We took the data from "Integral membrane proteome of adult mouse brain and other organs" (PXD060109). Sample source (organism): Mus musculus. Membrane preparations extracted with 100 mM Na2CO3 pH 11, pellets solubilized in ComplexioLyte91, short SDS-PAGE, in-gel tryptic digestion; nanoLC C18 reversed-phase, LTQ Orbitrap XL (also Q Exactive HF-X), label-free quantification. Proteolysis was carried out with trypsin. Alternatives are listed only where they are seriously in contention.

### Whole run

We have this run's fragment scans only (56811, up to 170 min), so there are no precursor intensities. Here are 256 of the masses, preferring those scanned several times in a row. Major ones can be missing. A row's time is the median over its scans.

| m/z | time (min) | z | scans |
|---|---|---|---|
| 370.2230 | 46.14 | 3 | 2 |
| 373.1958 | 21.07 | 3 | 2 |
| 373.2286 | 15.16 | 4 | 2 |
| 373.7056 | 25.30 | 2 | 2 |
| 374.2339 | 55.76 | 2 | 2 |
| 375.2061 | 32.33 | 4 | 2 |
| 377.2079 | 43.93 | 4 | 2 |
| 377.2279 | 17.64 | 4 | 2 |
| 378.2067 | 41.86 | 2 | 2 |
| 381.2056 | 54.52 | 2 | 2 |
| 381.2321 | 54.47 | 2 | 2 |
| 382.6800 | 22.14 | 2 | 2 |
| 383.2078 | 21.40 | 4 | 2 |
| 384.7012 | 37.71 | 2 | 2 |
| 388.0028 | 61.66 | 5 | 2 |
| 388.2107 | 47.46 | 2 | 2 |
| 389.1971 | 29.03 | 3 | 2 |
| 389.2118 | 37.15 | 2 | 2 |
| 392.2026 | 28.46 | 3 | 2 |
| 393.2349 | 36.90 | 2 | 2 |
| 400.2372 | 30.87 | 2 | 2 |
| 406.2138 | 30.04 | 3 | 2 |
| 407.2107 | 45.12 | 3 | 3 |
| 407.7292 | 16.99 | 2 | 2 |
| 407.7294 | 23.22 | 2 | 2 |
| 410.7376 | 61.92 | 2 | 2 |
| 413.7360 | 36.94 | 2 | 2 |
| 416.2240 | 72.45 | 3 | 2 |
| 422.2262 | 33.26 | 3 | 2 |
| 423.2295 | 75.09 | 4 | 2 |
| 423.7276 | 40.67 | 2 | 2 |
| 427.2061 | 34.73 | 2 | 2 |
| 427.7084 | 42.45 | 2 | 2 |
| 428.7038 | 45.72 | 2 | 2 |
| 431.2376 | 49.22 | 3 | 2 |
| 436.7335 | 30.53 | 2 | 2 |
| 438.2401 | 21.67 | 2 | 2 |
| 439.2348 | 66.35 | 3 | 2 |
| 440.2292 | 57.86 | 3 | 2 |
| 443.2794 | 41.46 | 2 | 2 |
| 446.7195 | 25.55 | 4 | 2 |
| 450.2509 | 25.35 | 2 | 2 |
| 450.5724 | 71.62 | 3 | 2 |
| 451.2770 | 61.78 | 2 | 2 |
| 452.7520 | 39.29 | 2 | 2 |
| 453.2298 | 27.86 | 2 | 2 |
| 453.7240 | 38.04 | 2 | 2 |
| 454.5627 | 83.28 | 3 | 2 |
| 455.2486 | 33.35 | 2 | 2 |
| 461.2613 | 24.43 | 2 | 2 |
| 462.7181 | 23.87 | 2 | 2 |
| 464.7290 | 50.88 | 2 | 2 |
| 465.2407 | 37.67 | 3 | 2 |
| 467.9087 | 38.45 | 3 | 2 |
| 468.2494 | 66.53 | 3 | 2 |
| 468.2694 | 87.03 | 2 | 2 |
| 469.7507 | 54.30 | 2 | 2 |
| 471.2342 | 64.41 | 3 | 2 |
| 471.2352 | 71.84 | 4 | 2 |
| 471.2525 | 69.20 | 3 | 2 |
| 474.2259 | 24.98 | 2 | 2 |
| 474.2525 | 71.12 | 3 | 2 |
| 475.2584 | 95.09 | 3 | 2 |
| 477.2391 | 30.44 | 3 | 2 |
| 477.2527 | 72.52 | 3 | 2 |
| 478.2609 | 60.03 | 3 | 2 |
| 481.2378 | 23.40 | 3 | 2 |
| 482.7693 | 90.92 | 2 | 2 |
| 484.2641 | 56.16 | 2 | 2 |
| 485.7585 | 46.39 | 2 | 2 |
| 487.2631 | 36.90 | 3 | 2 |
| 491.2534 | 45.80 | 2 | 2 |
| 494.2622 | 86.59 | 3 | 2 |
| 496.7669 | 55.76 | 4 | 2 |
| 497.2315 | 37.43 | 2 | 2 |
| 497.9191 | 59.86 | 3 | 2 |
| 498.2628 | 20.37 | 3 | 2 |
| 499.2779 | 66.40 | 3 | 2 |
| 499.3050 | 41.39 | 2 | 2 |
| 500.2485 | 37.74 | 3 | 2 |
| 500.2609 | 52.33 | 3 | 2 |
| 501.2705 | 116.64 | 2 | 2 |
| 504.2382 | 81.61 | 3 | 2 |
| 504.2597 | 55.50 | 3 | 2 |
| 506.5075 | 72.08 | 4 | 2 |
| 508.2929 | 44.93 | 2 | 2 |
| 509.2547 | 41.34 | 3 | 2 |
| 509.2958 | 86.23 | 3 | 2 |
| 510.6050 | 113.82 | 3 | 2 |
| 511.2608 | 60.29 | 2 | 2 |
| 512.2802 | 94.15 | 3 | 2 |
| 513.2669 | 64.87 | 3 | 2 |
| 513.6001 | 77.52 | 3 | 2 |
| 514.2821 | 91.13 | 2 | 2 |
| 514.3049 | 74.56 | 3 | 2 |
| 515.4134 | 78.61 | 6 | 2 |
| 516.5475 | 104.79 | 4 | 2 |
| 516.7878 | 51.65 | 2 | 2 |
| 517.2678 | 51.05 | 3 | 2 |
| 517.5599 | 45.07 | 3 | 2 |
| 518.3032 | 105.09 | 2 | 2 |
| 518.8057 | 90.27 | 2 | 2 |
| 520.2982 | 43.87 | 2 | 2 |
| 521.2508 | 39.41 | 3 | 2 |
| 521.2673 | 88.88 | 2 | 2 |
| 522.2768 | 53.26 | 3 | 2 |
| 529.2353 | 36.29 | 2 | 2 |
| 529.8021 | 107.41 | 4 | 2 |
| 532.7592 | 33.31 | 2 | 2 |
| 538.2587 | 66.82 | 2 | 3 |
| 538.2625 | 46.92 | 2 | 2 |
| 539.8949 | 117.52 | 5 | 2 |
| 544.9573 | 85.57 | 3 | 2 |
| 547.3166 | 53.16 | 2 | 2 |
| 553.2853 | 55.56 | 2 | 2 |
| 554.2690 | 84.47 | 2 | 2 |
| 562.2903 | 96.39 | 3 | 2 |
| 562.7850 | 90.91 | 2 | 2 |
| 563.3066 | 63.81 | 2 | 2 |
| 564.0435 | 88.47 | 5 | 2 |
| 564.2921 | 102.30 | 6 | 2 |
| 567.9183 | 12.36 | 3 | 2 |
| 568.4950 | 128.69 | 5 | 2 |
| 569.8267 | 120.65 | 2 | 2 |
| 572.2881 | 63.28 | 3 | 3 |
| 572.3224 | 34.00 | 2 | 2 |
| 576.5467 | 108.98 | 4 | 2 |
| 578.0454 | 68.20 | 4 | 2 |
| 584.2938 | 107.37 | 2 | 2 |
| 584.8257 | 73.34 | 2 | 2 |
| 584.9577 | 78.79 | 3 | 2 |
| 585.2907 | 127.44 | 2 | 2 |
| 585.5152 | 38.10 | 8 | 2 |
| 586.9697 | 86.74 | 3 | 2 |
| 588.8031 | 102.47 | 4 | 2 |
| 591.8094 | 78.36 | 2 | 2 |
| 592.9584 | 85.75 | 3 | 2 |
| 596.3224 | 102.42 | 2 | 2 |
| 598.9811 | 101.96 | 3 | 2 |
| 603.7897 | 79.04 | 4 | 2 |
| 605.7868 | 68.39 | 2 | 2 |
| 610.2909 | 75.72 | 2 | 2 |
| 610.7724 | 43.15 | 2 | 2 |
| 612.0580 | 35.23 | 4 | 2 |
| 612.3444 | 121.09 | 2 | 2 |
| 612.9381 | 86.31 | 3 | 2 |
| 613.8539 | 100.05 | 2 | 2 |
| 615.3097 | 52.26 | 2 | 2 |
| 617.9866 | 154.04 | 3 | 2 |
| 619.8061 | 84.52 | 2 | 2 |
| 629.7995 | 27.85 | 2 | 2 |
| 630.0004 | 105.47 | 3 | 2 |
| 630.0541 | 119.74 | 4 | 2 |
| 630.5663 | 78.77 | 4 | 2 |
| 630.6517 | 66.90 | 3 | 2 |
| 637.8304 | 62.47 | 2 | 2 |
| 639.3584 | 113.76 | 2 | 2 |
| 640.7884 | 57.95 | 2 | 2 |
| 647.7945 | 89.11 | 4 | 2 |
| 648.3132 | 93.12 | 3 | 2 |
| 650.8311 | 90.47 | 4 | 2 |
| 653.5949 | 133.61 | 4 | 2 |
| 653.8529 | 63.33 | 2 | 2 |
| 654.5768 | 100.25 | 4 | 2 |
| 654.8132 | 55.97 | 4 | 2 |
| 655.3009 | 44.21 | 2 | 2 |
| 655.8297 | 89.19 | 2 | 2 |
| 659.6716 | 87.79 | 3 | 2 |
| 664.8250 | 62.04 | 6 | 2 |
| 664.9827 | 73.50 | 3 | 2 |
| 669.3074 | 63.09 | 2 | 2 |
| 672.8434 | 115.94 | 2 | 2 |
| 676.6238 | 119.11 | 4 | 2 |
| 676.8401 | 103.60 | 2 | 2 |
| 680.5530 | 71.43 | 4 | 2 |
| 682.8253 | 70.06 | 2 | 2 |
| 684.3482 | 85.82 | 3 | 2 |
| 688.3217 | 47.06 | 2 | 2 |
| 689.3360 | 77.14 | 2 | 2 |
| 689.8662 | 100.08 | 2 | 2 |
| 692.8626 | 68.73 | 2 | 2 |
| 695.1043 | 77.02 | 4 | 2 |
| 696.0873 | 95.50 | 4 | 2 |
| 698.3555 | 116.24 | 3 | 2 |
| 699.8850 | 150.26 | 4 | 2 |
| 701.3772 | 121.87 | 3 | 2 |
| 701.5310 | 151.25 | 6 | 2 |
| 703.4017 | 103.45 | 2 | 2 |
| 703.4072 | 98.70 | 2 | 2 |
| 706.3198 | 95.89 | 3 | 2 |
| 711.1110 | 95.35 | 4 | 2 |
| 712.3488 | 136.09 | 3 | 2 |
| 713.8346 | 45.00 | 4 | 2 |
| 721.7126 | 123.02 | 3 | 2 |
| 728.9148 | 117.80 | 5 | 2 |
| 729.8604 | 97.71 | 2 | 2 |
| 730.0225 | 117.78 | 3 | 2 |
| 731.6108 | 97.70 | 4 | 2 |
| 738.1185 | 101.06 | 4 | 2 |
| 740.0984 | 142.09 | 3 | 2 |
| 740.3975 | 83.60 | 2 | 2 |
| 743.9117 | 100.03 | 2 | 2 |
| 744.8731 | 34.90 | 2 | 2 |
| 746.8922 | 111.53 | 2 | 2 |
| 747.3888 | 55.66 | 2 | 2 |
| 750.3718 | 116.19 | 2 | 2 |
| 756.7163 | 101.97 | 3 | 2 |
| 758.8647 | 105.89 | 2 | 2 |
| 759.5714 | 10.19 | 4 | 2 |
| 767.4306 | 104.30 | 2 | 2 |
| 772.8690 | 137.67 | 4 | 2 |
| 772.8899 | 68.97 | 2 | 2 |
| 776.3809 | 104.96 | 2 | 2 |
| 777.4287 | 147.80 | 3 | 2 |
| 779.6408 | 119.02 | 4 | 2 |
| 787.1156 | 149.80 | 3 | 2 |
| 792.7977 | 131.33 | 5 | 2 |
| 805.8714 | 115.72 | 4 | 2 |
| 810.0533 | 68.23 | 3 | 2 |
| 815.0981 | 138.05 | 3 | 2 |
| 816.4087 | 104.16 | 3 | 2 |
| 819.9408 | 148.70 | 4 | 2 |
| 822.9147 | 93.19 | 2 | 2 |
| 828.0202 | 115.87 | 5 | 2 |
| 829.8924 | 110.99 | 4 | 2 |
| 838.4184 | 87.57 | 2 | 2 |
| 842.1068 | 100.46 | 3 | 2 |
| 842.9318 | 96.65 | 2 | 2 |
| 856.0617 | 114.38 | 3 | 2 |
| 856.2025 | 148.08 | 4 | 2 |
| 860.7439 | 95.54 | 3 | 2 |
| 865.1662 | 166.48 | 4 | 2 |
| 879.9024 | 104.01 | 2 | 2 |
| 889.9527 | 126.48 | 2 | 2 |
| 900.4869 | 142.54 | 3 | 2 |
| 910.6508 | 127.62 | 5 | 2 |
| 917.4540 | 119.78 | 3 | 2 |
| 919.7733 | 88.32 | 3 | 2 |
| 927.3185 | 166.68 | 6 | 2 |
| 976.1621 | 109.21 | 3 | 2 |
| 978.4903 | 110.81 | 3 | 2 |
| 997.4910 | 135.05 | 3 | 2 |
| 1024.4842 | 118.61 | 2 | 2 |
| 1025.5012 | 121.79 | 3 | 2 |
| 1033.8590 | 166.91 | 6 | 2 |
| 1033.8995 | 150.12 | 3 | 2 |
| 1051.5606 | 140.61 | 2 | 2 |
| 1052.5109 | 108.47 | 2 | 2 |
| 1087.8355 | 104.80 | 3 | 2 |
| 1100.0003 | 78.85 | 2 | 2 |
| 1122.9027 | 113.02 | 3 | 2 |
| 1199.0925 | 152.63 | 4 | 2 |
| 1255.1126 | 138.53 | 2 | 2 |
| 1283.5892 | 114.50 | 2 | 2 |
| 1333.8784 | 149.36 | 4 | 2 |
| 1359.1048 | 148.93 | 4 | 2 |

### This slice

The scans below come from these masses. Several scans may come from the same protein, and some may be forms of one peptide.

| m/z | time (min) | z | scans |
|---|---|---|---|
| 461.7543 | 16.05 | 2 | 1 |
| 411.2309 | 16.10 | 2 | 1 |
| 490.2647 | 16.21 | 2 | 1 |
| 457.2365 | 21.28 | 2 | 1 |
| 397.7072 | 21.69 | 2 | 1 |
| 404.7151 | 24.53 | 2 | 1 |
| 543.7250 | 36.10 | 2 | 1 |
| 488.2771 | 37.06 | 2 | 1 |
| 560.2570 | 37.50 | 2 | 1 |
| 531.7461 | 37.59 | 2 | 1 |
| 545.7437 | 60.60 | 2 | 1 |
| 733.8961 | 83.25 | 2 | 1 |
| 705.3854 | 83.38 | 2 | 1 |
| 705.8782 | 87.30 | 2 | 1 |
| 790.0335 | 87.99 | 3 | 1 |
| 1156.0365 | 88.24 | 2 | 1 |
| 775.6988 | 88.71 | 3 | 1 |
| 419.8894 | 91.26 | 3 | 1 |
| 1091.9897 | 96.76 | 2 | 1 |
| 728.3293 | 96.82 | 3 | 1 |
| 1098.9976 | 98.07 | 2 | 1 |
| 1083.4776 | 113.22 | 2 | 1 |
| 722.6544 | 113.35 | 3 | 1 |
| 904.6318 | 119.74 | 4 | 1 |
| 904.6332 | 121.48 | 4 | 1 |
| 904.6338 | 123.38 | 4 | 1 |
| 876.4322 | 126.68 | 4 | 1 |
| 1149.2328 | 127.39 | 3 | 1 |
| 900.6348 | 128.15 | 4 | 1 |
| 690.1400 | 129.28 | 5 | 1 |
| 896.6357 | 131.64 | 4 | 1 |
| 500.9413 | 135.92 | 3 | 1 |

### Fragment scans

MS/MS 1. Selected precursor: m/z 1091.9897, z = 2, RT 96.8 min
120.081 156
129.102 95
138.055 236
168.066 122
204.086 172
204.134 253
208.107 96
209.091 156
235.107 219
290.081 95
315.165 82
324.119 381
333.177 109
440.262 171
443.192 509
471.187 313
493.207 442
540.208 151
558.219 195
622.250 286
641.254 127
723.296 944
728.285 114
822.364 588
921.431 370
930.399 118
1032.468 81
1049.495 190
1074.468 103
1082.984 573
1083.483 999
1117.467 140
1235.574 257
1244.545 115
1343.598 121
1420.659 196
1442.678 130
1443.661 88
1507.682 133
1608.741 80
Marked peaks: 204.13 y2 +GK; 333.18 y3 +E; 493.21 y4 +C(+57.02); 622.25 y5 +E; 723.30 y6 +T; 822.36 y7 +V; 921.43 y8 +V; 1049.50 y9 +Q; 1235.57 y10 +W; 1420.66 y12 +GQ; 1507.68 y13 +S; 1608.74 y14 +T; 129.10 y1-H2O; 315.17 y3-H2O; 1032.47 y9-NH3; 208.11 b2-H2O; 209.09 b2-NH3; 324.12 b3-NH3; 471.19 b4-NH3; 558.22 b5-NH3; 930.40 b9-H2O; 1117.47 b10-NH3; 1244.55 b11-H2O; 1343.60 b12-H2O; 1442.68 b13-H2O; 1443.66 b13-NH3; 1082.98 precursor-H2O 2+; 1083.48 precursor-NH3 2+; 235.11 internal FS; 290.08 internal EC(+57.02); 120.08 imm. F
First choice: QPDFSTSGQWQVVTEC(+57.02)EGK (confident)

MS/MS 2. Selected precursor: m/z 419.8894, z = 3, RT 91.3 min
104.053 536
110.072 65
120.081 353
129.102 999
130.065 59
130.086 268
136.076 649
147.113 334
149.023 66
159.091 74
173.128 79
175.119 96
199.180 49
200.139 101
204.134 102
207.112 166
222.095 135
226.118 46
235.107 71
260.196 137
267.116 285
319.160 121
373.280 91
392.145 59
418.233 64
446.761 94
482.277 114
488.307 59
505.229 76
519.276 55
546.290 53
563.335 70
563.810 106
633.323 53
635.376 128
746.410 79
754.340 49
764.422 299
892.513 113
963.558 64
Marked peaks: 147.11 y1 +K; 260.20 y2 +L; 373.28 y3 +L; 488.31 y4 +D; 635.38 y5 +F; 764.42 y6 +E; 892.51 y7 +K; 446.76 y7 2+; 963.56 y8 +A; 482.28 y8 2+; 563.81 y9 2+ +Y; 129.10 y1-H2O; 130.09 y1-NH3; 746.41 y6-H2O; 267.12 a2; 200.14 internal AK; 207.11 internal YA-CO; 235.11 internal YA; 392.15 internal EFD; 505.23 internal EFDL; 104.05 imm. M; 120.08 imm. F; 136.08 imm. Y
First choice: MYAKEFDLLK (confident)

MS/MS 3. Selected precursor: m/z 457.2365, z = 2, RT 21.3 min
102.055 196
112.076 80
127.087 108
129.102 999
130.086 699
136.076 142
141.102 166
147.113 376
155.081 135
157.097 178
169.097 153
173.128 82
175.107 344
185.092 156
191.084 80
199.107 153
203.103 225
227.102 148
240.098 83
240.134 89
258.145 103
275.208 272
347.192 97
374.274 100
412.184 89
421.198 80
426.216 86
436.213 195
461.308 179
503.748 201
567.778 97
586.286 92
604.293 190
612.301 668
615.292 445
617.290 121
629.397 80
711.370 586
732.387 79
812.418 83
Marked peaks: 147.11 y1 +K; 275.21 y2 +K; 374.27 y3 +V; 461.31 y4 +S; 612.30 y5 +C(+47.98); 711.37 y6 +V; 812.42 y7 +T; 203.10 b2 +TT; 129.10 y1-H2O; 130.09 y1-NH3; 185.09 b2-H2O; 175.11 a2
First choice: TTVC(+47.98)SVKK (fairly confident)

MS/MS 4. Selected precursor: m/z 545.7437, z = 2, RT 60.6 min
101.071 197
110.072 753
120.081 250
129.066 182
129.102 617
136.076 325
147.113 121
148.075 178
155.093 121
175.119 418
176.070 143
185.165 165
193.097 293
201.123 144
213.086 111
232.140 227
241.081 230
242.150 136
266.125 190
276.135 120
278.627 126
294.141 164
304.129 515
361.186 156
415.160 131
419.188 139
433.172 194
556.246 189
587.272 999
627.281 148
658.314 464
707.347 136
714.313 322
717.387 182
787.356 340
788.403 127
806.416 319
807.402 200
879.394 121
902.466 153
Marked peaks: 175.12 y1 +R; 232.14 y2 +G; 361.19 y3 +E; 587.27 y5 +PE; 294.14 y5 2+; 658.31 y6 +A; 787.36 y7 +E; 176.07 b1 +(+27.99)-F; 304.13 b2 +Q; 433.17 b3 +E; 415.16 b3-H2O; 148.08 a1; 276.14 a2; 101.07 imm. Q; 120.08 imm. F
First choice: (+27.99)-FQEAPEEGR (fairly confident)

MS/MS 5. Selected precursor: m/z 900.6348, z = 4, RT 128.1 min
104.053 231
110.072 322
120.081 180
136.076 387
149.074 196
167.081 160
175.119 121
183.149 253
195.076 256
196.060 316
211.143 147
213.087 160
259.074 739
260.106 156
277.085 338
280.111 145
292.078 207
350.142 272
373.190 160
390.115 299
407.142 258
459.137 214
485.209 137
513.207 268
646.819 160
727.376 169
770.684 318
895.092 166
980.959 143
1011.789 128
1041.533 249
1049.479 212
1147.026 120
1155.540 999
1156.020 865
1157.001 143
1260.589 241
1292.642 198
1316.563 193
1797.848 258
Marked peaks: 175.12 y1 +R; 727.38 y5; 1041.53 y8 +SQV; 1292.64 y10 +HN; 646.82 y10 2+; 1797.85 y14; 980.96 y15 2+ +Y; 1049.48 y16 2+ +H; 1155.54 y18 2+ +PD; 770.68 y18 3+; 1260.59 y20 2+ +PI; 895.09 y21 3+ +Y; 277.09 b2 +EM(+15.99); 1147.03 y18-NH3 2+; 213.09 b2-CH4SO; 259.07 b2-H2O; 390.12 b3-H2O; 183.15 internal PI-CO; 211.14 internal PI; 292.08 internal MC(+57.02); 513.21 internal PDHY; 104.05 imm. M; 110.07 imm. H; 120.08 imm. F; 136.08 imm. Y
First choice: EM(+15.99)MC(+57.02)FSDYPIPDHYPNYMHNSQVLEYFR (fairly confident)

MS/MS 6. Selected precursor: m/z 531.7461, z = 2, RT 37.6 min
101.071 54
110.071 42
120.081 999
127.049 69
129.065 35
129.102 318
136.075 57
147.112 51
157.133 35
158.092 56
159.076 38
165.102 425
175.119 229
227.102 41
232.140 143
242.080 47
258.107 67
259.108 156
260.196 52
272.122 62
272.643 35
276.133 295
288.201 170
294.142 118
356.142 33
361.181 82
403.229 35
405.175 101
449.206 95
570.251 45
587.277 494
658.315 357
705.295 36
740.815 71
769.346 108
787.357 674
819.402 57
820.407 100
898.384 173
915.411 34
Relative to scan 4, the neutral mass is about 28.00 Da lighter. The peaks in common include scan 4's y1, y2, y3, y5, y5 2+, y6 and y7. Moved by the same mass: that scan's b2 to 276.13, b3 to 405.18.
Marked peaks: 175.12 y1 +R; 232.14 y2 +G; 361.18 y3 +E; 587.28 y5 +PE; 294.14 y5 2+; 658.32 y6 +A; 787.36 y7 +E; 915.41 y8 +Q; 276.13 b2 +FQ; 405.18 b3 +E; 158.09 y1-NH3; 570.25 y5-NH3; 769.35 y7-H2O; 898.38 y8-NH3; 449.21 y8-H2O 2+; 259.11 b2-NH3; 227.10 internal PE; 258.11 internal QE; 356.14 internal PEE; 101.07 imm. Q; 120.08 imm. F
First choice: FQEAPEEGR (confident)

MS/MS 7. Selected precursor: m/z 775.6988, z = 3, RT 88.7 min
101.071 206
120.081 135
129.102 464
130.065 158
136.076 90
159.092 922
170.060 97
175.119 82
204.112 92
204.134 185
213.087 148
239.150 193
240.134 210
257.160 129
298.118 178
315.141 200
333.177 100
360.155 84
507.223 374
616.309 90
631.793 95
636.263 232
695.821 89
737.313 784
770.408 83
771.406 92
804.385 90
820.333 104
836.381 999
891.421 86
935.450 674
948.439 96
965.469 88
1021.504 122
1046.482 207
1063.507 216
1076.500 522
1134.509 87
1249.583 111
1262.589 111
Marked peaks: 204.13 y2 +GK; 333.18 y3 +E; 507.22 y4 +C(+71.04); 636.26 y5 +E; 737.31 y6 +T; 836.38 y7 +V; 935.45 y8 +V; 1063.51 y9 +Q; 1249.58 y10 +W; 257.16 b2 +KQ; 616.31 b5 +PDF; 804.39 b7 +ST; 891.42 b8 +S; 948.44 b9 +G; 1076.50 b10 +Q; 1262.59 b11 +W; 631.79 b11 2+; 695.82 b12 2+ +Q; 129.10 y1-H2O; 360.16 y6-H2O 2+; 1046.48 y9-NH3; 239.15 b2-H2O; 240.13 b2-NH3; 120.08 b2-H2O 2+; 213.09 internal PD; 101.07 imm. Q; 159.09 imm. W
First choice: KQPDFSTSGQWQVVTEC(+71.04)EGK (fairly confident)

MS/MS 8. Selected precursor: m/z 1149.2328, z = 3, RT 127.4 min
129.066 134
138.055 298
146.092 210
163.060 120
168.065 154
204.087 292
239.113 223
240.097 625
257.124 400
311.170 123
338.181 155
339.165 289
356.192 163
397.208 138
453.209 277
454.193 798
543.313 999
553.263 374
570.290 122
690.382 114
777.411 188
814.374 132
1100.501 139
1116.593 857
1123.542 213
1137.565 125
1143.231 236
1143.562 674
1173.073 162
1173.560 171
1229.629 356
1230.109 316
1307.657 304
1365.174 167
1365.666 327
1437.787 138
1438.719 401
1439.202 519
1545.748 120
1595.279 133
Marked peaks: 543.31 y5; 690.38 y6 +F; 777.41 y7 +S; 1116.59 y10 +PLE; 1437.79 y13 +AHL; 1123.54 y20 2+; 1173.07 y21 2+ +V; 1229.63 y22 2+ +L; 1307.66 y24 2+ +GV; 1365.17 y25 2+ +D; 1438.72 y26 2+ +F; 1545.75 y28 2+ +DV; 1595.28 y29 2+ +V; 257.12 b2 +QQ; 356.19 b3 +V; 570.29 b5 +DV; 239.11 b2-H2O; 240.10 b2-NH3; 338.18 b3-H2O; 339.17 b3-NH3; 453.21 b4-H2O; 454.19 b4-NH3; 553.26 b5-NH3; 814.37 b7-H2O; 1100.50 b20-NH3 2+; 1143.23 precursor-H2O 3+; 1143.56 precursor-NH3 3+; 397.21 internal PGIE; 1365.67 y25 2+ 13C
First choice: QQVDVFDGVLVC(+57.02)TGHHTDAHLPLESFPGIEK (fairly confident)

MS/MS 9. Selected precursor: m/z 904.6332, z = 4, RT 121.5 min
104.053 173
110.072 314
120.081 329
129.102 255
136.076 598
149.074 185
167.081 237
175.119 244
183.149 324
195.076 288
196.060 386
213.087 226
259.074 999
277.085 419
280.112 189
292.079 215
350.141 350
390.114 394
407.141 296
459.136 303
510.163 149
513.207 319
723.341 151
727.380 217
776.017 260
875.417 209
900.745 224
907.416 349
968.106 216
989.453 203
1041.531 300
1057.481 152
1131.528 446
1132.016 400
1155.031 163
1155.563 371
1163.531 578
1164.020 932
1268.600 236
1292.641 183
Relative to scan 5, the neutral mass is about 15.99 Da heavier. Shared peaks include scan 5's b2, y1, y5, y8 and y10. Moved by the same mass, divided by the ion's charge: that scan's y16 2+ to 1057.48, y18 2+ to 1163.53, y18 3+ to 776.02, y20 2+ to 1268.60.
Marked peaks: 175.12 y1 +R; 727.38 y5; 1041.53 y8 +SQV; 1155.56 y9 +N; 1292.64 y10 +H; 907.42 y14 2+; 1057.48 y16 2+ +HY; 1163.53 y18 2+ +PD; 776.02 y18 3+; 1268.60 y20 2+ +PI; 277.09 b2 +EM(+15.99); 875.42 y14-CH4SO 2+; 1131.53 y18-CH4SO 2+; 1155.03 y18-NH3 2+; 213.09 b2-CH4SO; 259.07 b2-H2O; 390.11 b3-H2O; 292.08 internal MC(+57.02); 510.16 internal C(+57.02)FSD; 513.21 internal PDHY; 723.34 internal PIPDHY; 104.05 imm. M; 110.07 imm. H; 120.08 imm. F; 136.08 imm. Y
First choice: EM(+15.99)MC(+57.02)FSDYPIPDHYPNYM(+15.99)HNSQVLEYFR (fairly confident)

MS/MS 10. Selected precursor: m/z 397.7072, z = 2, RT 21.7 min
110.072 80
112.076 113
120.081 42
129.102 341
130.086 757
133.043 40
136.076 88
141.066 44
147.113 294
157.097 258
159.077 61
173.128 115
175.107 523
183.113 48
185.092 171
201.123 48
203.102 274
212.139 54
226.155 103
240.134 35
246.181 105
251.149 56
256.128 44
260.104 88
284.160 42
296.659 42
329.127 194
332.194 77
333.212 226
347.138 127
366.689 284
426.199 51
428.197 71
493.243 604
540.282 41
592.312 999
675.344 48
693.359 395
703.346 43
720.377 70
Against scan 3, the neutral mass is about 119.06 Da lighter. Recurring here: scan 3's b2 and y1. Moved by the same mass: that scan's y5 to 493.24 (y4 here), y6 to 592.31 (y5 here), y7 to 693.36 (y6 here).
Marked peaks: 147.11 y1 +K; 246.18 y2 +V; 333.21 y3 +S; 493.24 y4 +C(+57.02); 592.31 y5 +V; 296.66 y5 2+; 693.36 y6 +T; 203.10 b2 +TT; 129.10 y1-H2O; 130.09 y1-NH3; 675.34 y6-H2O; 185.09 b2-H2O; 284.16 b3-H2O; 175.11 a2; 173.13 internal TV-CO; 183.11 internal TV-H2O; 201.12 internal TV; 260.10 internal VC(+57.02); 329.13 internal VC(+57.02)S-H2O; 347.14 internal VC(+57.02)S; 133.04 imm. C(cam)
First choice: TTVC(+57.02)SVK (confident)

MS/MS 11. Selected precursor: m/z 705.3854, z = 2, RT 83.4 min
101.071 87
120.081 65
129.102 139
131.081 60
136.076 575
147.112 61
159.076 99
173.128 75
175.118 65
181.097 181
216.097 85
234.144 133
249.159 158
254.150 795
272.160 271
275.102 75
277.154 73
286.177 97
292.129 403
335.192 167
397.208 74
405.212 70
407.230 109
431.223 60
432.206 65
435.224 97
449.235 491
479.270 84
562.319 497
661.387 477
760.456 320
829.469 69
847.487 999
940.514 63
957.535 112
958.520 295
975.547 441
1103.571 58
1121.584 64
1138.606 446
Marked peaks: 147.11 y1 +K; 234.14 y2 +S; 335.19 y3 +T; 449.24 y4 +N; 562.32 y5 +I; 661.39 y6 +V; 760.46 y7 +V; 847.49 y8 +S; 975.55 y9 +Q; 1138.61 y10 +Y; 159.08 b2 +AS; 272.16 b3 +I; 435.22 b4 +Y; 129.10 y1-H2O; 431.22 y4-H2O; 432.21 y4-NH3; 829.47 y8-H2O; 957.54 y9-H2O; 958.52 y9-NH3; 479.27 y9-H2O 2+; 1121.58 y10-NH3; 254.15 b3-H2O; 131.08 a2; 407.23 a4; 216.10 internal QS; 249.16 internal IY-CO; 277.15 internal IY; 286.18 internal SVV; 292.13 internal YQ; 405.21 internal IYQ; 101.07 imm. Q; 136.08 imm. Y
First choice: ASIYQSVVINTSK (confident)

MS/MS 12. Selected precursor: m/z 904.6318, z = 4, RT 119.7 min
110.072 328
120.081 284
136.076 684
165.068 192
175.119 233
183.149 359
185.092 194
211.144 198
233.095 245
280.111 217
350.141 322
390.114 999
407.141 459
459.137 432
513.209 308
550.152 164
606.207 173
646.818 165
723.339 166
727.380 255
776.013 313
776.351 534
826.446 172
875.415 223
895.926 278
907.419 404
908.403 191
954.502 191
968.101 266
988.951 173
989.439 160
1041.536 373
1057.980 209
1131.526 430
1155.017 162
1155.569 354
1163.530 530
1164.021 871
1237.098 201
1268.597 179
Same precursor as scan 9, but 2 min earlier. A modification may sit on another residue here, which would move the fragments between the two sites. The peaks in common include scan 9's y1, y5, y8, y9, y14 2+, y18 2+, y18 3+ and y20 2+.
Marked peaks: 175.12 y1 +R; 727.38 y5; 826.45 y6 +V; 954.50 y7 +Q; 1041.54 y8 +S; 1155.57 y9 +N; 646.82 y10 2+ +H; 907.42 y14 2+; 988.95 y15 2+ +Y; 1163.53 y18 2+ +PDH; 776.01 y18 3+; 1268.60 y20 2+ +PI; 875.42 y14-CH4SO 2+; 1131.53 y18-CH4SO 2+; 1155.02 y18-NH3 2+; 390.11 b3-H2O; 550.15 b4-H2O; 233.10 a2; 183.15 internal PI-CO; 211.14 internal PI; 513.21 internal PDHY; 110.07 imm. H; 120.08 imm. F; 136.08 imm. Y; 776.35 y18 3+ 13C
First choice: EMM(+15.99)C(+57.02)FSDYPIPDHYPNYM(+15.99)HNSQVLEYFR (tentative) / EM(+15.99)MC(+57.02)FSDYPIPDHYPNYM(+15.99)HNSQVLEYFR (doubtful)
The peaks do not settle the modification site.

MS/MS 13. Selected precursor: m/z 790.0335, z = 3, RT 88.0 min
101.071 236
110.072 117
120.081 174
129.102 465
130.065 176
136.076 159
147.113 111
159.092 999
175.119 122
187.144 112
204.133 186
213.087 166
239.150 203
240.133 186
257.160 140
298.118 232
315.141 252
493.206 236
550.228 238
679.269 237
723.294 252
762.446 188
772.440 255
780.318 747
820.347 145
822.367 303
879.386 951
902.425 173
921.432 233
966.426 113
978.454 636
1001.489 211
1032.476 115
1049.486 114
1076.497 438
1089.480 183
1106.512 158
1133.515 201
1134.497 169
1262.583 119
Marked peaks: 147.11 y1 +K; 204.13 y2 +G; 550.23 y4 +C(+57.02)E(+57.02); 679.27 y5 +E; 780.32 y6 +T; 879.39 y7 +V; 978.45 y8 +V; 1106.51 y9 +Q; 257.16 b2 +KQ; 1076.50 b10; 1262.58 b11 +W; 129.10 y1-H2O; 1089.48 y9-NH3; 239.15 b2-H2O; 240.13 b2-NH3; 213.09 internal PD; 101.07 imm. Q; 120.08 imm. F; 159.09 imm. W
First choice: KQPDFSTSGQWQVVTEC(+57.02)E(+57.02)GK (doubtful) / KQPDFSTSGQWQVVTE(+57.02)C(+57.02)EGK (doubtful)
The peaks do not settle the modification site.

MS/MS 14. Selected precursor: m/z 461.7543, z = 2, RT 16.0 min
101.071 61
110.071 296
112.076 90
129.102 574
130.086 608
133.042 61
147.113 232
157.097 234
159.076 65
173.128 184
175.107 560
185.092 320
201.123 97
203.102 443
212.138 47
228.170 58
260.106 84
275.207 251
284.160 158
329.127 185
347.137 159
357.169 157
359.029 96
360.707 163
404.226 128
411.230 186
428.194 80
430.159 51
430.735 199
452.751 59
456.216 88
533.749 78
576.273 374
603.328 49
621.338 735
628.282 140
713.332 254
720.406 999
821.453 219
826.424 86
Compared with scan 3, the neutral mass is about 9.04 Da heavier. Recurring here: scan 3's b2, y1 and y2. Moved by the same mass: scan 3's y5 to 621.34, y6 to 720.41, y7 to 821.45.
Marked peaks: 147.11 y1 +K; 275.21 y2 +K; 621.34 y5 +C(+57.02)SV; 720.41 y6 +V; 360.71 y6 2+; 821.45 y7 +T; 411.23 y7 2+; 203.10 b2 +TT; 129.10 y1-H2O; 130.09 y1-NH3; 603.33 y5-H2O; 185.09 b2-H2O; 284.16 b3-H2O; 175.11 a2; 452.75 precursor-H2O 2+; 173.13 internal TV-CO; 201.12 internal TV; 228.17 internal VK; 260.11 internal VC(+57.02); 329.13 internal VC(+57.02)S-H2O; 347.14 internal VC(+57.02)S; 133.04 imm. C(cam)
First choice: TTVC(+57.02)SVKK (confident)

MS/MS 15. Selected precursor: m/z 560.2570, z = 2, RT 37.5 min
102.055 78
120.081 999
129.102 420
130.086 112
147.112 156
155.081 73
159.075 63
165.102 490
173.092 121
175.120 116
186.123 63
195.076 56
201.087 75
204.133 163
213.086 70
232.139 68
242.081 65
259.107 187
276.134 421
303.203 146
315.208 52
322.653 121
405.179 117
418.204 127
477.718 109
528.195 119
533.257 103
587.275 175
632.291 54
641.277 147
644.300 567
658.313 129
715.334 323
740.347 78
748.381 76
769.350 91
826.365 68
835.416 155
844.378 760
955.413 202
Against scan 6, this peptide measures about 57.02 Da heavier. The peaks in common include that scan's b2, b3, y1 and y2. Moved by the same mass, divided by the ion's charge: scan 6's y3 to 418.20, y5 to 644.30, y5 2+ to 322.65, y6 to 715.33, y7 to 844.38.
Marked peaks: 175.12 y1 +R; 232.14 y2 +G; 418.20 y3 +E(+57.02); 644.30 y5 +PE; 322.65 y5 2+; 715.33 y6 +A; 844.38 y7 +E; 276.13 b2 +FQ; 405.18 b3 +E; 826.37 y7-H2O; 955.41 y8-NH3; 477.72 y8-H2O 2+; 259.11 b2-NH3; 173.09 internal EA-CO; 201.09 internal EA; 102.06 imm. E; 120.08 imm. F
First choice: FQEAPEE(+57.02)GR (leaning)

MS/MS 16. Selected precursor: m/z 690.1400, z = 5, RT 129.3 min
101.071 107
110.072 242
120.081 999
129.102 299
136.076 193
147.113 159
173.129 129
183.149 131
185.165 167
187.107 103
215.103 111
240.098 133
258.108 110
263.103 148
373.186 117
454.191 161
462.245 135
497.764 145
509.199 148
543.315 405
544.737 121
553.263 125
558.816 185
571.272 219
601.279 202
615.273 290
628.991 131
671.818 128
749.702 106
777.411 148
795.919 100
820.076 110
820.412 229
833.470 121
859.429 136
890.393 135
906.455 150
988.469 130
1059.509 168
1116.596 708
Relative to scan 8, the neutral mass is about 0.99 Da heavier. Recurring here: that scan's y5, y7 and y10. Moved by the same mass: scan 8's b2 to 258.11, b5 to 571.27.
Marked peaks: 147.11 y1 +K; 543.32 y5; 777.41 y7 +SF; 906.46 y8 +E; 1116.60 y10 +PL; 820.08 y22 3+; 258.11 b2 +Q(+0.98)Q; 571.27 b5 +VDV; 890.39 b8 +FDG; 129.10 y1-H2O; 240.10 b2-H2O; 454.19 b4-H2O; 553.26 b5-H2O; 187.11 internal VD-CO; 215.10 internal VD; 263.10 internal FD; 101.07 imm. Q; 110.07 imm. H; 120.08 imm. F; 820.41 y22 3+ 13C
First choice: Q(+0.98)QVDVFDGVLVC(+57.02)TGHHTDAHLPLESFPGIEK (leaning) / QQ(+0.98)VDVFDGVLVC(+57.02)TGHHTDAHLPLESFPGIEK (doubtful)
The peaks do not settle the modification site.

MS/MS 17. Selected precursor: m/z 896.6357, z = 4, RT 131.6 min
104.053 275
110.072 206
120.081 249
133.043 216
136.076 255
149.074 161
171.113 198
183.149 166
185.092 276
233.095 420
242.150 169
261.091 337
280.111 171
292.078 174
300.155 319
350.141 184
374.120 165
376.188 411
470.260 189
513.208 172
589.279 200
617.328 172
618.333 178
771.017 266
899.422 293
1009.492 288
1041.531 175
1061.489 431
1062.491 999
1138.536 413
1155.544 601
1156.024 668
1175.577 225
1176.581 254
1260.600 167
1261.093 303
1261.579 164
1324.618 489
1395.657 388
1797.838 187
Relative to scan 5, the neutral mass is about 16.00 Da lighter. The peaks in common include scan 5's y8, y14, y18 2+ and y20 2+. Shifted by that mass: scan 5's b2 to 261.09.
Marked peaks: 1041.53 y8; 1797.84 y14; 899.42 y14 2+; 1155.54 y18 2+; 1260.60 y20 2+ +PI; 261.09 b2 +EM; 1138.54 y9-NH3; 374.12 b3-H2O; 233.10 a2; 470.26 internal QVLE; 513.21 internal PDHY; 104.05 imm. M; 110.07 imm. H; 120.08 imm. F; 133.04 imm. C(cam); 136.08 imm. Y; 1261.09 y20 2+ 13C
First choice: EMMC(+57.02)FSDYPIPDHYPNYMHNSQVLEYFR (tentative)
Looks chimeric with: IFDLQLPNFNPSEEK/2 at m/z 895.95, with 376.19 b3; 589.28 y5; 617.33 b5; 1061.49 y9

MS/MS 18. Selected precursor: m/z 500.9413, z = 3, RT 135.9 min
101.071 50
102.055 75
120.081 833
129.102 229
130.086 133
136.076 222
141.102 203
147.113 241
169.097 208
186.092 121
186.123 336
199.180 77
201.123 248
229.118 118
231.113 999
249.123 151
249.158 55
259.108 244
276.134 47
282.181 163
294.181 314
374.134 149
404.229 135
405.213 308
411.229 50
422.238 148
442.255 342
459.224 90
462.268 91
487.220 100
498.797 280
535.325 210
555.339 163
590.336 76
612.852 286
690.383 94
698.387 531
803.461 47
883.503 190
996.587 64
Marked peaks: 147.11 y1 +K; 294.18 y2 +F; 422.24 y3 +Q; 535.33 y4 +I; 698.39 y5 +Y; 883.50 y6 +K(+57.02); 442.26 y6 2+; 996.59 y7 +L; 498.80 y7 2+; 555.34 y8 2+ +L; 612.85 y9 2+ +D; 129.10 y1-H2O; 130.09 y1-NH3; 404.23 y3-H2O; 405.21 y3-NH3; 259.11 b2-H2O; 374.13 b3-H2O; 487.22 b4-H2O; 102.06 a1; 249.12 a2; 201.12 internal DL-CO; 229.12 internal DL; 276.13 internal QF; 462.27 internal LK(+57.02)Y; 101.07 imm. Q; 120.08 imm. F; 136.08 imm. Y
First choice: EFDLLK(+57.02)YIQFK (fairly confident)

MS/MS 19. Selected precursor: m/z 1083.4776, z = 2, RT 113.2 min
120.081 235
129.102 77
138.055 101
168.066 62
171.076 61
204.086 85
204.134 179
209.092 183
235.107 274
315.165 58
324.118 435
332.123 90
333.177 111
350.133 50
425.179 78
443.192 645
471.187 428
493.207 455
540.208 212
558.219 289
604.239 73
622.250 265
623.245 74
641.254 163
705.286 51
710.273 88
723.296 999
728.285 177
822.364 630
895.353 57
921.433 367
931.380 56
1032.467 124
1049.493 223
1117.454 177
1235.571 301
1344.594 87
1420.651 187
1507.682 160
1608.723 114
Relative to scan 1, this peptide measures about 17.02 Da lighter. The peaks in common include that scan's y6, y7, y8, y9, y10, y12, y13 and y14.
Marked peaks: 204.13 y2 +GK; 333.18 y3 +E; 493.21 y4 +C(+57.02); 622.25 y5 +E; 723.30 y6 +T; 822.36 y7 +V; 921.43 y8 +V; 1049.49 y9 +Q; 1235.57 y10 +W; 1420.65 y12 +GQ; 1507.68 y13 +S; 1608.72 y14 +T; 209.09 b2 +(-17.03)-QP; 324.12 b3 +D; 471.19 b4 +F; 558.22 b5 +S; 931.38 b9; 1117.45 b10 +W; 1344.59 b12 +QV; 129.10 y1-H2O; 315.17 y3-H2O; 604.24 y5-H2O; 705.29 y6-H2O; 1032.47 y9-NH3; 540.21 b5-H2O; 641.25 b6-H2O; 728.29 b7-H2O; 443.19 a4; 235.11 internal FS; 332.12 internal DFS-H2O; 350.13 internal DFS; 120.08 imm. F
First choice: (-17.03)-QPDFSTSGQWQVVTEC(+57.02)EGK (confident)

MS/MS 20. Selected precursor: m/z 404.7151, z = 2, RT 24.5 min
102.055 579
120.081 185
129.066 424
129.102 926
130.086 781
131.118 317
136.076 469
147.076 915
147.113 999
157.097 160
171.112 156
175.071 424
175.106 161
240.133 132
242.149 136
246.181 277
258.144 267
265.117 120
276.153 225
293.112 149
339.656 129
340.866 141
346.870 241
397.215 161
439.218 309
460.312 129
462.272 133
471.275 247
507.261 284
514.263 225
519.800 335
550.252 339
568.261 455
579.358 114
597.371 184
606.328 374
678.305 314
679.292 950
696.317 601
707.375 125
Against scan 10, this peptide measures about 14.02 Da heavier. Recurring here: that scan's y1 and y2. Moved by the same mass: that scan's y4 to 507.26, y5 to 606.33, y6 to 707.38.
Marked peaks: 147.11 y1 +K; 246.18 y2 +V; 507.26 y4 +C(+71.04)S; 606.33 y5 +V; 707.38 y6 +T; 129.10 y1-H2O; 130.09 y1-NH3; 175.11 a2
First choice: TTVC(+71.04)SVK (leaning)

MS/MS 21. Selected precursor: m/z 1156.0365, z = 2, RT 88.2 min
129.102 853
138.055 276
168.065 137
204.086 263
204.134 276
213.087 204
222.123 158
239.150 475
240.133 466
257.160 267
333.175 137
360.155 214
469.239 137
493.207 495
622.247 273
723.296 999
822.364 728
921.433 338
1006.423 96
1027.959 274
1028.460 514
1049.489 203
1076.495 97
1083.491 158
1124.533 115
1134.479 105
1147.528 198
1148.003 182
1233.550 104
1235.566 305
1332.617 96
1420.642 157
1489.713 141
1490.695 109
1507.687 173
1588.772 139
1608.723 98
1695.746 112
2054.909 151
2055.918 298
Compared with scan 7, the neutral mass is about 14.02 Da lighter. Shared peaks include scan 7's b2, b10, y2 and y3. Shifted by that mass: scan 7's y4 to 493.21, y5 to 622.25, y6 to 723.30, y7 to 822.36, y8 to 921.43.
Marked peaks: 204.13 y2 +GK; 333.18 y3 +E; 493.21 y4 +C(+57.02); 622.25 y5 +E; 723.30 y6 +T; 822.36 y7 +V; 921.43 y8 +V; 1049.49 y9 +Q; 1235.57 y10 +W; 1420.64 y12 +GQ; 1507.69 y13 +S; 1608.72 y14 +T; 1695.75 y15 +S; 2054.91 y18 +PDF; 1027.96 y18 2+; 257.16 b2 +KQ; 469.24 b4 +PD; 1076.50 b10; 1489.71 b13 +WQV; 1588.77 b14 +V; 129.10 y1-H2O; 239.15 b2-H2O; 240.13 b2-NH3; 1147.53 precursor-NH3 2+; 213.09 internal PD; 360.16 internal PDF; 1028.46 y18 2+ 13C; 2055.92 y18 13C
First choice: KQPDFSTSGQWQVVTEC(+57.02)EGK (confident)

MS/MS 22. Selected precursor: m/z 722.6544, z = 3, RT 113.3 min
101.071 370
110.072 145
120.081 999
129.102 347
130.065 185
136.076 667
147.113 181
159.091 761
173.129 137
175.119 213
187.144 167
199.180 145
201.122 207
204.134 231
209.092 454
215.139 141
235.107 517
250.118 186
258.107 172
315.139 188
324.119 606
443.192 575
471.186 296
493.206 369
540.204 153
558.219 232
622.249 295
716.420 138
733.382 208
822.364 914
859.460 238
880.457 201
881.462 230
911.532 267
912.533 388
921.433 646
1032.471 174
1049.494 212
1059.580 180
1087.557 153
Same neutral mass as scan 19, at another charge and at about the same time. Shared peaks include that scan's b4, b5, y2, y4, y5, y7, y8 and y9.
Marked peaks: 147.11 y1 +K; 204.13 y2 +G; 493.21 y4 +C(+57.02)E; 622.25 y5 +E; 822.36 y7 +VT; 921.43 y8 +V; 1049.49 y9 +Q; 209.09 b2 +(-17.03)-QP; 324.12 b3 +D; 471.19 b4 +F; 558.22 b5 +S; 129.10 y1-H2O; 1032.47 y9-NH3; 540.20 b5-H2O; 443.19 a4; 173.13 internal VT-CO; 201.12 internal VT; 235.11 internal FS; 101.07 imm. Q; 120.08 imm. F; 159.09 imm. W
First choice: (-17.03)-QPDFSTSGQWQVVTEC(+57.02)EGK (confident)

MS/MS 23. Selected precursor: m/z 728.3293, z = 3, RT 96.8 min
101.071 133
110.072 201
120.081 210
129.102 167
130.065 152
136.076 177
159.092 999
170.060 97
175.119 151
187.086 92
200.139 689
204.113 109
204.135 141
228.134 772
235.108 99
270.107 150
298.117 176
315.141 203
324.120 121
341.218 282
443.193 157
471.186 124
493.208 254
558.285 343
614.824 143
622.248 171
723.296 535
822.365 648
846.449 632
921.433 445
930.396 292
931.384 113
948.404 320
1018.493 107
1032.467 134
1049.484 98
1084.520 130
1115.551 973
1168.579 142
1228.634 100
The same neutral mass as scan 1, in a different charge state and at about the same time. The peaks in common include that scan's y2, y4, y5, y6, y7, y8 and y9.
Marked peaks: 204.14 y2 +GK; 493.21 y4 +C(+57.02)E; 622.25 y5 +E; 723.30 y6 +T; 822.37 y7 +V; 921.43 y8 +V; 1049.48 y9 +Q; 948.40 b9; 129.10 y1-H2O; 1032.47 y9-NH3; 324.12 b3-NH3; 471.19 b4-NH3; 930.40 b9-H2O; 931.38 b9-NH3; 101.07 a1; 200.14 internal QV-CO; 228.13 internal QV; 235.11 internal FS; 120.08 imm. F; 159.09 imm. W
First choice: QPDFSTSGQWQVVTEC(+57.02)EGK (fairly confident)

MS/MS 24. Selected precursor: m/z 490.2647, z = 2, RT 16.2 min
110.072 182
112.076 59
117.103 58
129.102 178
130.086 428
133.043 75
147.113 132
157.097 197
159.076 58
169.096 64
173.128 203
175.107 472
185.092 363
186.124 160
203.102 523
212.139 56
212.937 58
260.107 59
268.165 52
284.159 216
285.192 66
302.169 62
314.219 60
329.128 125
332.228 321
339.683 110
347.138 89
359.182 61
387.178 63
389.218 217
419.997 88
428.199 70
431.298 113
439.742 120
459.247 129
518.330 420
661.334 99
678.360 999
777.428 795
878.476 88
Relative to scan 14, this peptide measures about 57.02 Da heavier. Recurring here: that scan's b2 and y1. Moved by the same mass, divided by the ion's charge: scan 14's y2 to 332.23, y5 to 678.36, y6 to 777.43, y6 2+ to 389.22, y7 to 878.48.
Marked peaks: 147.11 y1 +K; 332.23 y2 +K(+57.02); 431.30 y3 +V; 518.33 y4 +S; 678.36 y5 +C(+57.02); 339.68 y5 2+; 777.43 y6 +V; 389.22 y6 2+; 878.48 y7 +T; 439.74 y7 2+; 203.10 b2 +TT; 302.17 b3 +V; 129.10 y1-H2O; 130.09 y1-NH3; 314.22 y2-H2O; 661.33 y5-NH3; 185.09 b2-H2O; 284.16 b3-H2O; 175.11 a2; 260.11 internal VC(+57.02); 285.19 internal VK(+57.02); 329.13 internal VC(+57.02)S-H2O; 347.14 internal VC(+57.02)S; 133.04 imm. C(cam)
First choice: TTVC(+57.02)SVK(+57.02)K (fairly confident)

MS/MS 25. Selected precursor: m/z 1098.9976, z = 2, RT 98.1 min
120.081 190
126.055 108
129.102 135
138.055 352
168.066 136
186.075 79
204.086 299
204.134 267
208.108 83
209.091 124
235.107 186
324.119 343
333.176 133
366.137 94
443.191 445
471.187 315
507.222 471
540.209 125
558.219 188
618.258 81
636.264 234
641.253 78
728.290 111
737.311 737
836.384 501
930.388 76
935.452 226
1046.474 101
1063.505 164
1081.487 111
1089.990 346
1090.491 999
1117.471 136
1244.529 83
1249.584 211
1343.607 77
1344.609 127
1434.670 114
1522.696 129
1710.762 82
Relative to scan 23, this peptide measures about 14.01 Da heavier. Shared peaks include scan 23's y2. Shifted by that mass: scan 23's y4 to 507.22, y5 to 636.26, y6 to 737.31, y7 to 836.38, y8 to 935.45.
Marked peaks: 204.13 y2 +GK; 333.18 y3 +E; 507.22 y4 +C(+71.04); 636.26 y5 +E; 737.31 y6 +T; 836.38 y7 +V; 935.45 y8 +V; 1063.51 y9 +Q; 1249.58 y10 +W; 1434.67 y12 +GQ; 129.10 y1-H2O; 618.26 y5-H2O; 1046.47 y9-NH3; 208.11 b2-H2O; 209.09 b2-NH3; 324.12 b3-NH3; 471.19 b4-NH3; 558.22 b5-NH3; 930.39 b9-H2O; 1244.53 b11-H2O; 1343.61 b12-H2O; 1089.99 precursor-H2O 2+; 1090.49 precursor-NH3 2+; 235.11 internal FS; 120.08 imm. F
First choice: QPDFSTSGQWQVVTEC(+71.04)EGK (fairly confident)

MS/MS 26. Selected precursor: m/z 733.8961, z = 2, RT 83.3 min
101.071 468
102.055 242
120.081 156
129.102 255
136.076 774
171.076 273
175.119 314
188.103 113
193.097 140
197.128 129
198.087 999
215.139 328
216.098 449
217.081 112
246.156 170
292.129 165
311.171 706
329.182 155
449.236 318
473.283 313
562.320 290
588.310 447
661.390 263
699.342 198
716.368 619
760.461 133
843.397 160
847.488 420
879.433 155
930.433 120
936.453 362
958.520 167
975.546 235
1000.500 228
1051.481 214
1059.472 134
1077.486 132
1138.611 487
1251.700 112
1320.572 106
Compared with scan 11, the neutral mass is about 57.02 Da heavier. Shared peaks include scan 11's y4, y5, y6, y7, y8, y9 and y10. Shifted by that mass: scan 11's b2 to 216.10, b3 to 329.18.
Marked peaks: 449.24 y4; 562.32 y5 +I; 661.39 y6 +V; 760.46 y7 +V; 847.49 y8 +S; 975.55 y9 +Q; 1138.61 y10 +Y; 1251.70 y11 +I; 216.10 b2 +(+57.02)-AS; 329.18 b3 +I; 129.10 y1-H2O; 958.52 y9-NH3; 198.09 b2-H2O; 311.17 b3-H2O; 101.07 a1; 188.10 a2; 292.13 internal YQ; 136.08 imm. Y
First choice: (+57.02)-ASIYQSVVINTSK (leaning)

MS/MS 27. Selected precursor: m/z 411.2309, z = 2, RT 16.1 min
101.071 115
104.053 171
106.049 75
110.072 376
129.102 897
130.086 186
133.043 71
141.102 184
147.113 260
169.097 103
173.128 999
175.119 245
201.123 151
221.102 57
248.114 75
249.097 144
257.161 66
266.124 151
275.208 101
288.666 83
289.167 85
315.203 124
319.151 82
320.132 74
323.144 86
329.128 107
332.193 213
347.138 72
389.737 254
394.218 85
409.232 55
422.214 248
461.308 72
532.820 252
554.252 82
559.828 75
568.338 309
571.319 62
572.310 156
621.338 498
Relative to scan 14, the neutral mass is about 101.05 Da lighter. Recurring here: scan 14's y1, y2 and y5.
Marked peaks: 147.11 y1 +K; 275.21 y2 +K; 461.31 y4 +SV; 621.34 y5 +C(+57.02); 201.12 b2 +TV; 129.10 y1-H2O; 130.09 y1-NH3; 173.13 a2; 315.20 internal SVK; 329.13 internal VC(+57.02)S-H2O; 347.14 internal VC(+57.02)S; 133.04 imm. C(cam)
First choice: TVC(+57.02)SVKK (fairly confident)

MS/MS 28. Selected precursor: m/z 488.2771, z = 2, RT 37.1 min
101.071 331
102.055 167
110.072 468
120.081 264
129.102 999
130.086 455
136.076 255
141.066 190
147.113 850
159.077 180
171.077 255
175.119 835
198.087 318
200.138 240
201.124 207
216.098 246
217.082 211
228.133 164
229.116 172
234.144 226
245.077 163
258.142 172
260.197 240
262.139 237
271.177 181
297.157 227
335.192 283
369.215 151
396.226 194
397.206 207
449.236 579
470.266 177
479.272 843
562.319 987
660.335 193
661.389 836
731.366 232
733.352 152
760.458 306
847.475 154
Relative to scan 11, this peptide measures about 434.22 Da lighter. The peaks in common include scan 11's y1, y2, y3, y4, y5, y6 and y7.
Marked peaks: 147.11 y1 +K; 234.14 y2 +S; 335.19 y3 +T; 449.24 y4 +N; 562.32 y5 +I; 661.39 y6 +V; 760.46 y7 +V; 216.10 b2 +QS; 129.10 y1-H2O; 130.09 y1-NH3; 198.09 b2-H2O; 297.16 b3-H2O; 396.23 b4-H2O; 397.21 b4-NH3; 101.07 a1; 479.27 precursor-H2O 2+; 200.14 internal IN-CO; 228.13 internal IN
First choice: QSVVINTSK (confident)

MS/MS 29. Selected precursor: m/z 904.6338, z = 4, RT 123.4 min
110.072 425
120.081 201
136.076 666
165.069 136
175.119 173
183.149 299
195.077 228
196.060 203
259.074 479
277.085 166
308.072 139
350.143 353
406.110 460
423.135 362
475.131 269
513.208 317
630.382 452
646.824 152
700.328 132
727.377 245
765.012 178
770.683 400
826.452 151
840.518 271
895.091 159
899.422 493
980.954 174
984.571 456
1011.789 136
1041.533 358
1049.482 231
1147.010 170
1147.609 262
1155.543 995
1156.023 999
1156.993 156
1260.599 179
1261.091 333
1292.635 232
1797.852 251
Same precursor as scan 9, but 2 min later. A modification may sit on another residue here, which would move the fragments between the two sites. Recurring here: that scan's b2, y1, y5, y8 and y10.
Marked peaks: 175.12 y1 +R; 727.38 y5; 826.45 y6 +V; 1041.53 y8 +SQ; 1292.64 y10 +HN; 646.82 y10 2+; 1797.85 y14; 899.42 y14 2+; 980.95 y15 2+ +Y; 1049.48 y16 2+ +H; 1155.54 y18 2+ +PD; 770.68 y18 3+; 1260.60 y20 2+ +PI; 895.09 y21 3+ +Y; 277.09 b2 +EM(+15.99); 1147.01 y18-NH3 2+; 259.07 b2-H2O; 406.11 b3-H2O; 308.07 internal M(+15.99)C(+57.02); 350.14 internal PDH; 513.21 internal PDHY; 110.07 imm. H; 120.08 imm. F; 136.08 imm. Y; 1261.09 y20 2+ 13C
First choice: EM(+15.99)M(+15.99)C(+57.02)FSDYPIPDHYPNYMHNSQVLEYFR (fairly confident)

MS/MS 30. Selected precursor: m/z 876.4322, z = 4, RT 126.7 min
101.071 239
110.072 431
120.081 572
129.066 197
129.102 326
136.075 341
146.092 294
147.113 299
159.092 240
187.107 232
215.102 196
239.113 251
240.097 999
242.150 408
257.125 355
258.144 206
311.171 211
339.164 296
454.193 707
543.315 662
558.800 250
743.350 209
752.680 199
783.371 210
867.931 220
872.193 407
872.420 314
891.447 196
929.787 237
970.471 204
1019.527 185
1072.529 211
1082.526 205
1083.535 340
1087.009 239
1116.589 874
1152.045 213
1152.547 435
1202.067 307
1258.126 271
Marked peaks: 147.11 y1 +K; 543.32 y5; 1116.59 y10; 558.80 y10 2+; 1152.05 y20 2+; 1258.13 y22 2+ +LV; 257.13 b2 +QQ; 129.10 y1-H2O; 258.14 y2-H2O; 239.11 b2-H2O; 240.10 b2-NH3; 339.16 b3-NH3; 454.19 b4-NH3; 970.47 b9-H2O; 1083.54 b10-H2O; 101.07 a1; 187.11 internal VD-CO; 215.10 internal VD; 110.07 imm. H; 120.08 imm. F; 1152.55 y20 2+ 13C
First choice: QQVDVFDGVLVC(+57.02)TGHHTDAH(+57.02)LPLESFPGIEK (doubtful) / QQVDVFDGVLVC(+57.02)TGHH(+57.02)TDAHLPLESFPGIEK (doubtful) / QQVDVFDGVLVC(+57.02)TGH(+57.02)HTDAHLPLESFPGIEK (doubtful)
The peaks do not settle the modification site.

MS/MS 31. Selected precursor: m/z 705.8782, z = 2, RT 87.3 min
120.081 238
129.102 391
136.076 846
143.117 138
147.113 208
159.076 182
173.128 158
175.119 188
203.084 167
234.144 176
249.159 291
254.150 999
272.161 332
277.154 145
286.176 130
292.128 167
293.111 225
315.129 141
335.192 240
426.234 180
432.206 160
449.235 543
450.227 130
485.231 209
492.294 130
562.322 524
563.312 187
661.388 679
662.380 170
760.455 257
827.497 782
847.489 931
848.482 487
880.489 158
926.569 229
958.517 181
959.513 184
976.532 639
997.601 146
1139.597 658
Against scan 11, the neutral mass is about 0.99 Da heavier. Recurring here: that scan's y1, y2, y3, y4, y5, y6, y7 and y8. Moved by the same mass: scan 11's y9 to 976.53, y10 to 1139.60.
Marked peaks: 147.11 y1 +K; 234.14 y2 +S; 335.19 y3 +T; 449.24 y4 +N; 562.32 y5 +I; 661.39 y6 +V; 760.46 y7 +V; 847.49 y8 +S; 976.53 y9 +Q(+0.98); 1139.60 y10 +Y; 159.08 b2 +AS; 272.16 b3 +I; 129.10 y1-H2O; 432.21 y4-NH3; 958.52 y9-H2O; 959.51 y9-NH3; 254.15 b3-H2O; 249.16 internal IY-CO; 277.15 internal IY; 286.18 internal SVV; 293.11 internal YQ(+0.98); 136.08 imm. Y
First choice: ASIYQ(+0.98)SVVINTSK (fairly confident)

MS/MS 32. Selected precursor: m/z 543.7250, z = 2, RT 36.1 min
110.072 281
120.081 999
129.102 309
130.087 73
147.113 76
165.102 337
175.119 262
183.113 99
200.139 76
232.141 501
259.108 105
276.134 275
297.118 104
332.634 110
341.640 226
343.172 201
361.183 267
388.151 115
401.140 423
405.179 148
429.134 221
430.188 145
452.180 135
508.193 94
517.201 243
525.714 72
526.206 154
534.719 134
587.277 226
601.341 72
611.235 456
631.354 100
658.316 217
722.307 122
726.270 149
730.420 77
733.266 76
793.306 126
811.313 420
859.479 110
Relative to scan 6, the neutral mass is about 23.96 Da heavier. Shared peaks include scan 6's b2, y1, y2, y3, y5 and y6. Moved by the same mass: that scan's b3 to 429.13, y7 to 811.31.
Marked peaks: 175.12 y1 +R; 232.14 y2 +G; 361.18 y3 +E; 587.28 y5 +PE; 658.32 y6 +A; 811.31 y7 +E(+23.96); 276.13 b2 +FQ; 429.13 b3 +E(+23.96); 726.27 b6 +APE; 343.17 y3-H2O; 793.31 y7-H2O; 259.11 b2-NH3; 401.14 a3; 534.72 precursor-H2O 2+; 120.08 imm. F
First choice: FQEAPEEGR with an aluminium ion in place of three protons (+23.958 Da) (unlocalised) (fairly confident)

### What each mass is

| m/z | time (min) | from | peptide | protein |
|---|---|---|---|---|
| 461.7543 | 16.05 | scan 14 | TTVC(+57.02)SVKK | Fmo5 |
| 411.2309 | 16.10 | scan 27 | TVC(+57.02)SVKK | Fmo5 |
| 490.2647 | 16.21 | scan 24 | TTVC(+57.02)SVK(+57.02)K | Fmo5 |
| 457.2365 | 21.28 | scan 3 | TTVC(+47.98)SVKK | Fmo5 |
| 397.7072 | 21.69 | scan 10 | TTVC(+57.02)SVK | Fmo5 |
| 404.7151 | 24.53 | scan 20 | TTVC(+71.04)SVK (uncertain) | Fmo5, if the peptide is right |
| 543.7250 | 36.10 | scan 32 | FQEAPEEGR with an aluminium ion in place of three protons (+23.958 Da) (unlocalised) | Fmo5 |
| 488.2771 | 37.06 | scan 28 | QSVVINTSK | Fmo5 |
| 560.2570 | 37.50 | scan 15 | FQEAPEE(+57.02)GR (uncertain) | Fmo5, if the peptide is right |
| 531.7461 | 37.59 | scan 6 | FQEAPEEGR | Fmo5 |
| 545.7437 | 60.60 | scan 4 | (+27.99)-FQEAPEEGR | Fmo5 |
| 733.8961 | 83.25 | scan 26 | (+57.02)-ASIYQSVVINTSK (uncertain) | Fmo5, if the peptide is right |
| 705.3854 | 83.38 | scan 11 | ASIYQSVVINTSK | Fmo5 |
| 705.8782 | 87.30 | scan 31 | ASIYQ(+0.98)SVVINTSK | Fmo5 |
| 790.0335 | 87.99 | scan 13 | KQPDFSTSGQWQVVTEC(+57.02)E(+57.02)GK (only a guess) | Fmo5, if the peptide is right |
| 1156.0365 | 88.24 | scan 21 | KQPDFSTSGQWQVVTEC(+57.02)EGK | Fmo5 |
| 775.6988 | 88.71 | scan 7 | KQPDFSTSGQWQVVTEC(+71.04)EGK | Fmo5 |
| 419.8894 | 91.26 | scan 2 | MYAKEFDLLK | Fmo5 |
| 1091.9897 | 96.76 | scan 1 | QPDFSTSGQWQVVTEC(+57.02)EGK | Fmo5 |
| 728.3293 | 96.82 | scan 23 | QPDFSTSGQWQVVTEC(+57.02)EGK | Fmo5 |
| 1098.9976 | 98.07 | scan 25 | QPDFSTSGQWQVVTEC(+71.04)EGK | Fmo5 |
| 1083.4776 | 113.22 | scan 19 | (-17.03)-QPDFSTSGQWQVVTEC(+57.02)EGK | Fmo5 |
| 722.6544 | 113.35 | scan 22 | (-17.03)-QPDFSTSGQWQVVTEC(+57.02)EGK | Fmo5 |
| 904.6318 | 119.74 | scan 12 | EMM(+15.99)C(+57.02)FSDYPIPDHYPNYM(+15.99)HNSQVLEYFR (site uncertain) | Fmo5 |
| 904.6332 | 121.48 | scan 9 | EM(+15.99)MC(+57.02)FSDYPIPDHYPNYM(+15.99)HNSQVLEYFR | Fmo5 |
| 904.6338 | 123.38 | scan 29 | EM(+15.99)M(+15.99)C(+57.02)FSDYPIPDHYPNYMHNSQVLEYFR | Fmo5 |
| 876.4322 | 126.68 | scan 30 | QQVDVFDGVLVC(+57.02)TGHHTDAH(+57.02)LPLESFPGIEK (only a guess) | Fmo5, if the peptide is right |
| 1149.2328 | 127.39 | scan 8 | QQVDVFDGVLVC(+57.02)TGHHTDAHLPLESFPGIEK | Fmo5 |
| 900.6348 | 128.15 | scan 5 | EM(+15.99)MC(+57.02)FSDYPIPDHYPNYMHNSQVLEYFR | Fmo5 |
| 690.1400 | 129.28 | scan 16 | Q(+0.98)QVDVFDGVLVC(+57.02)TGHHTDAHLPLESFPGIEK (site uncertain) | Fmo5 |
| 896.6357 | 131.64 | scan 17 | EMMC(+57.02)FSDYPIPDHYPNYMHNSQVLEYFR (uncertain) | Fmo5, if the peptide is right |
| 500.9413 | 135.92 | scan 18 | EFDLLK(+57.02)YIQFK | Fmo5 |

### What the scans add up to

- Scans 1, 2, 3, 4, 5, 6, 7, 8, 9, 10, 11, 12, 14, 16, 18, 19, 21, 22, 23, 24, 25, 27, 28, 29, 31 and 32: 12 peptides of Flavin-containing monooxygenase 5 (Fmo5, P97872). These scans cover residues 44-166 of its 533 residues. Scans 13, 15, 17, 20, 26 and 30 may belong here too.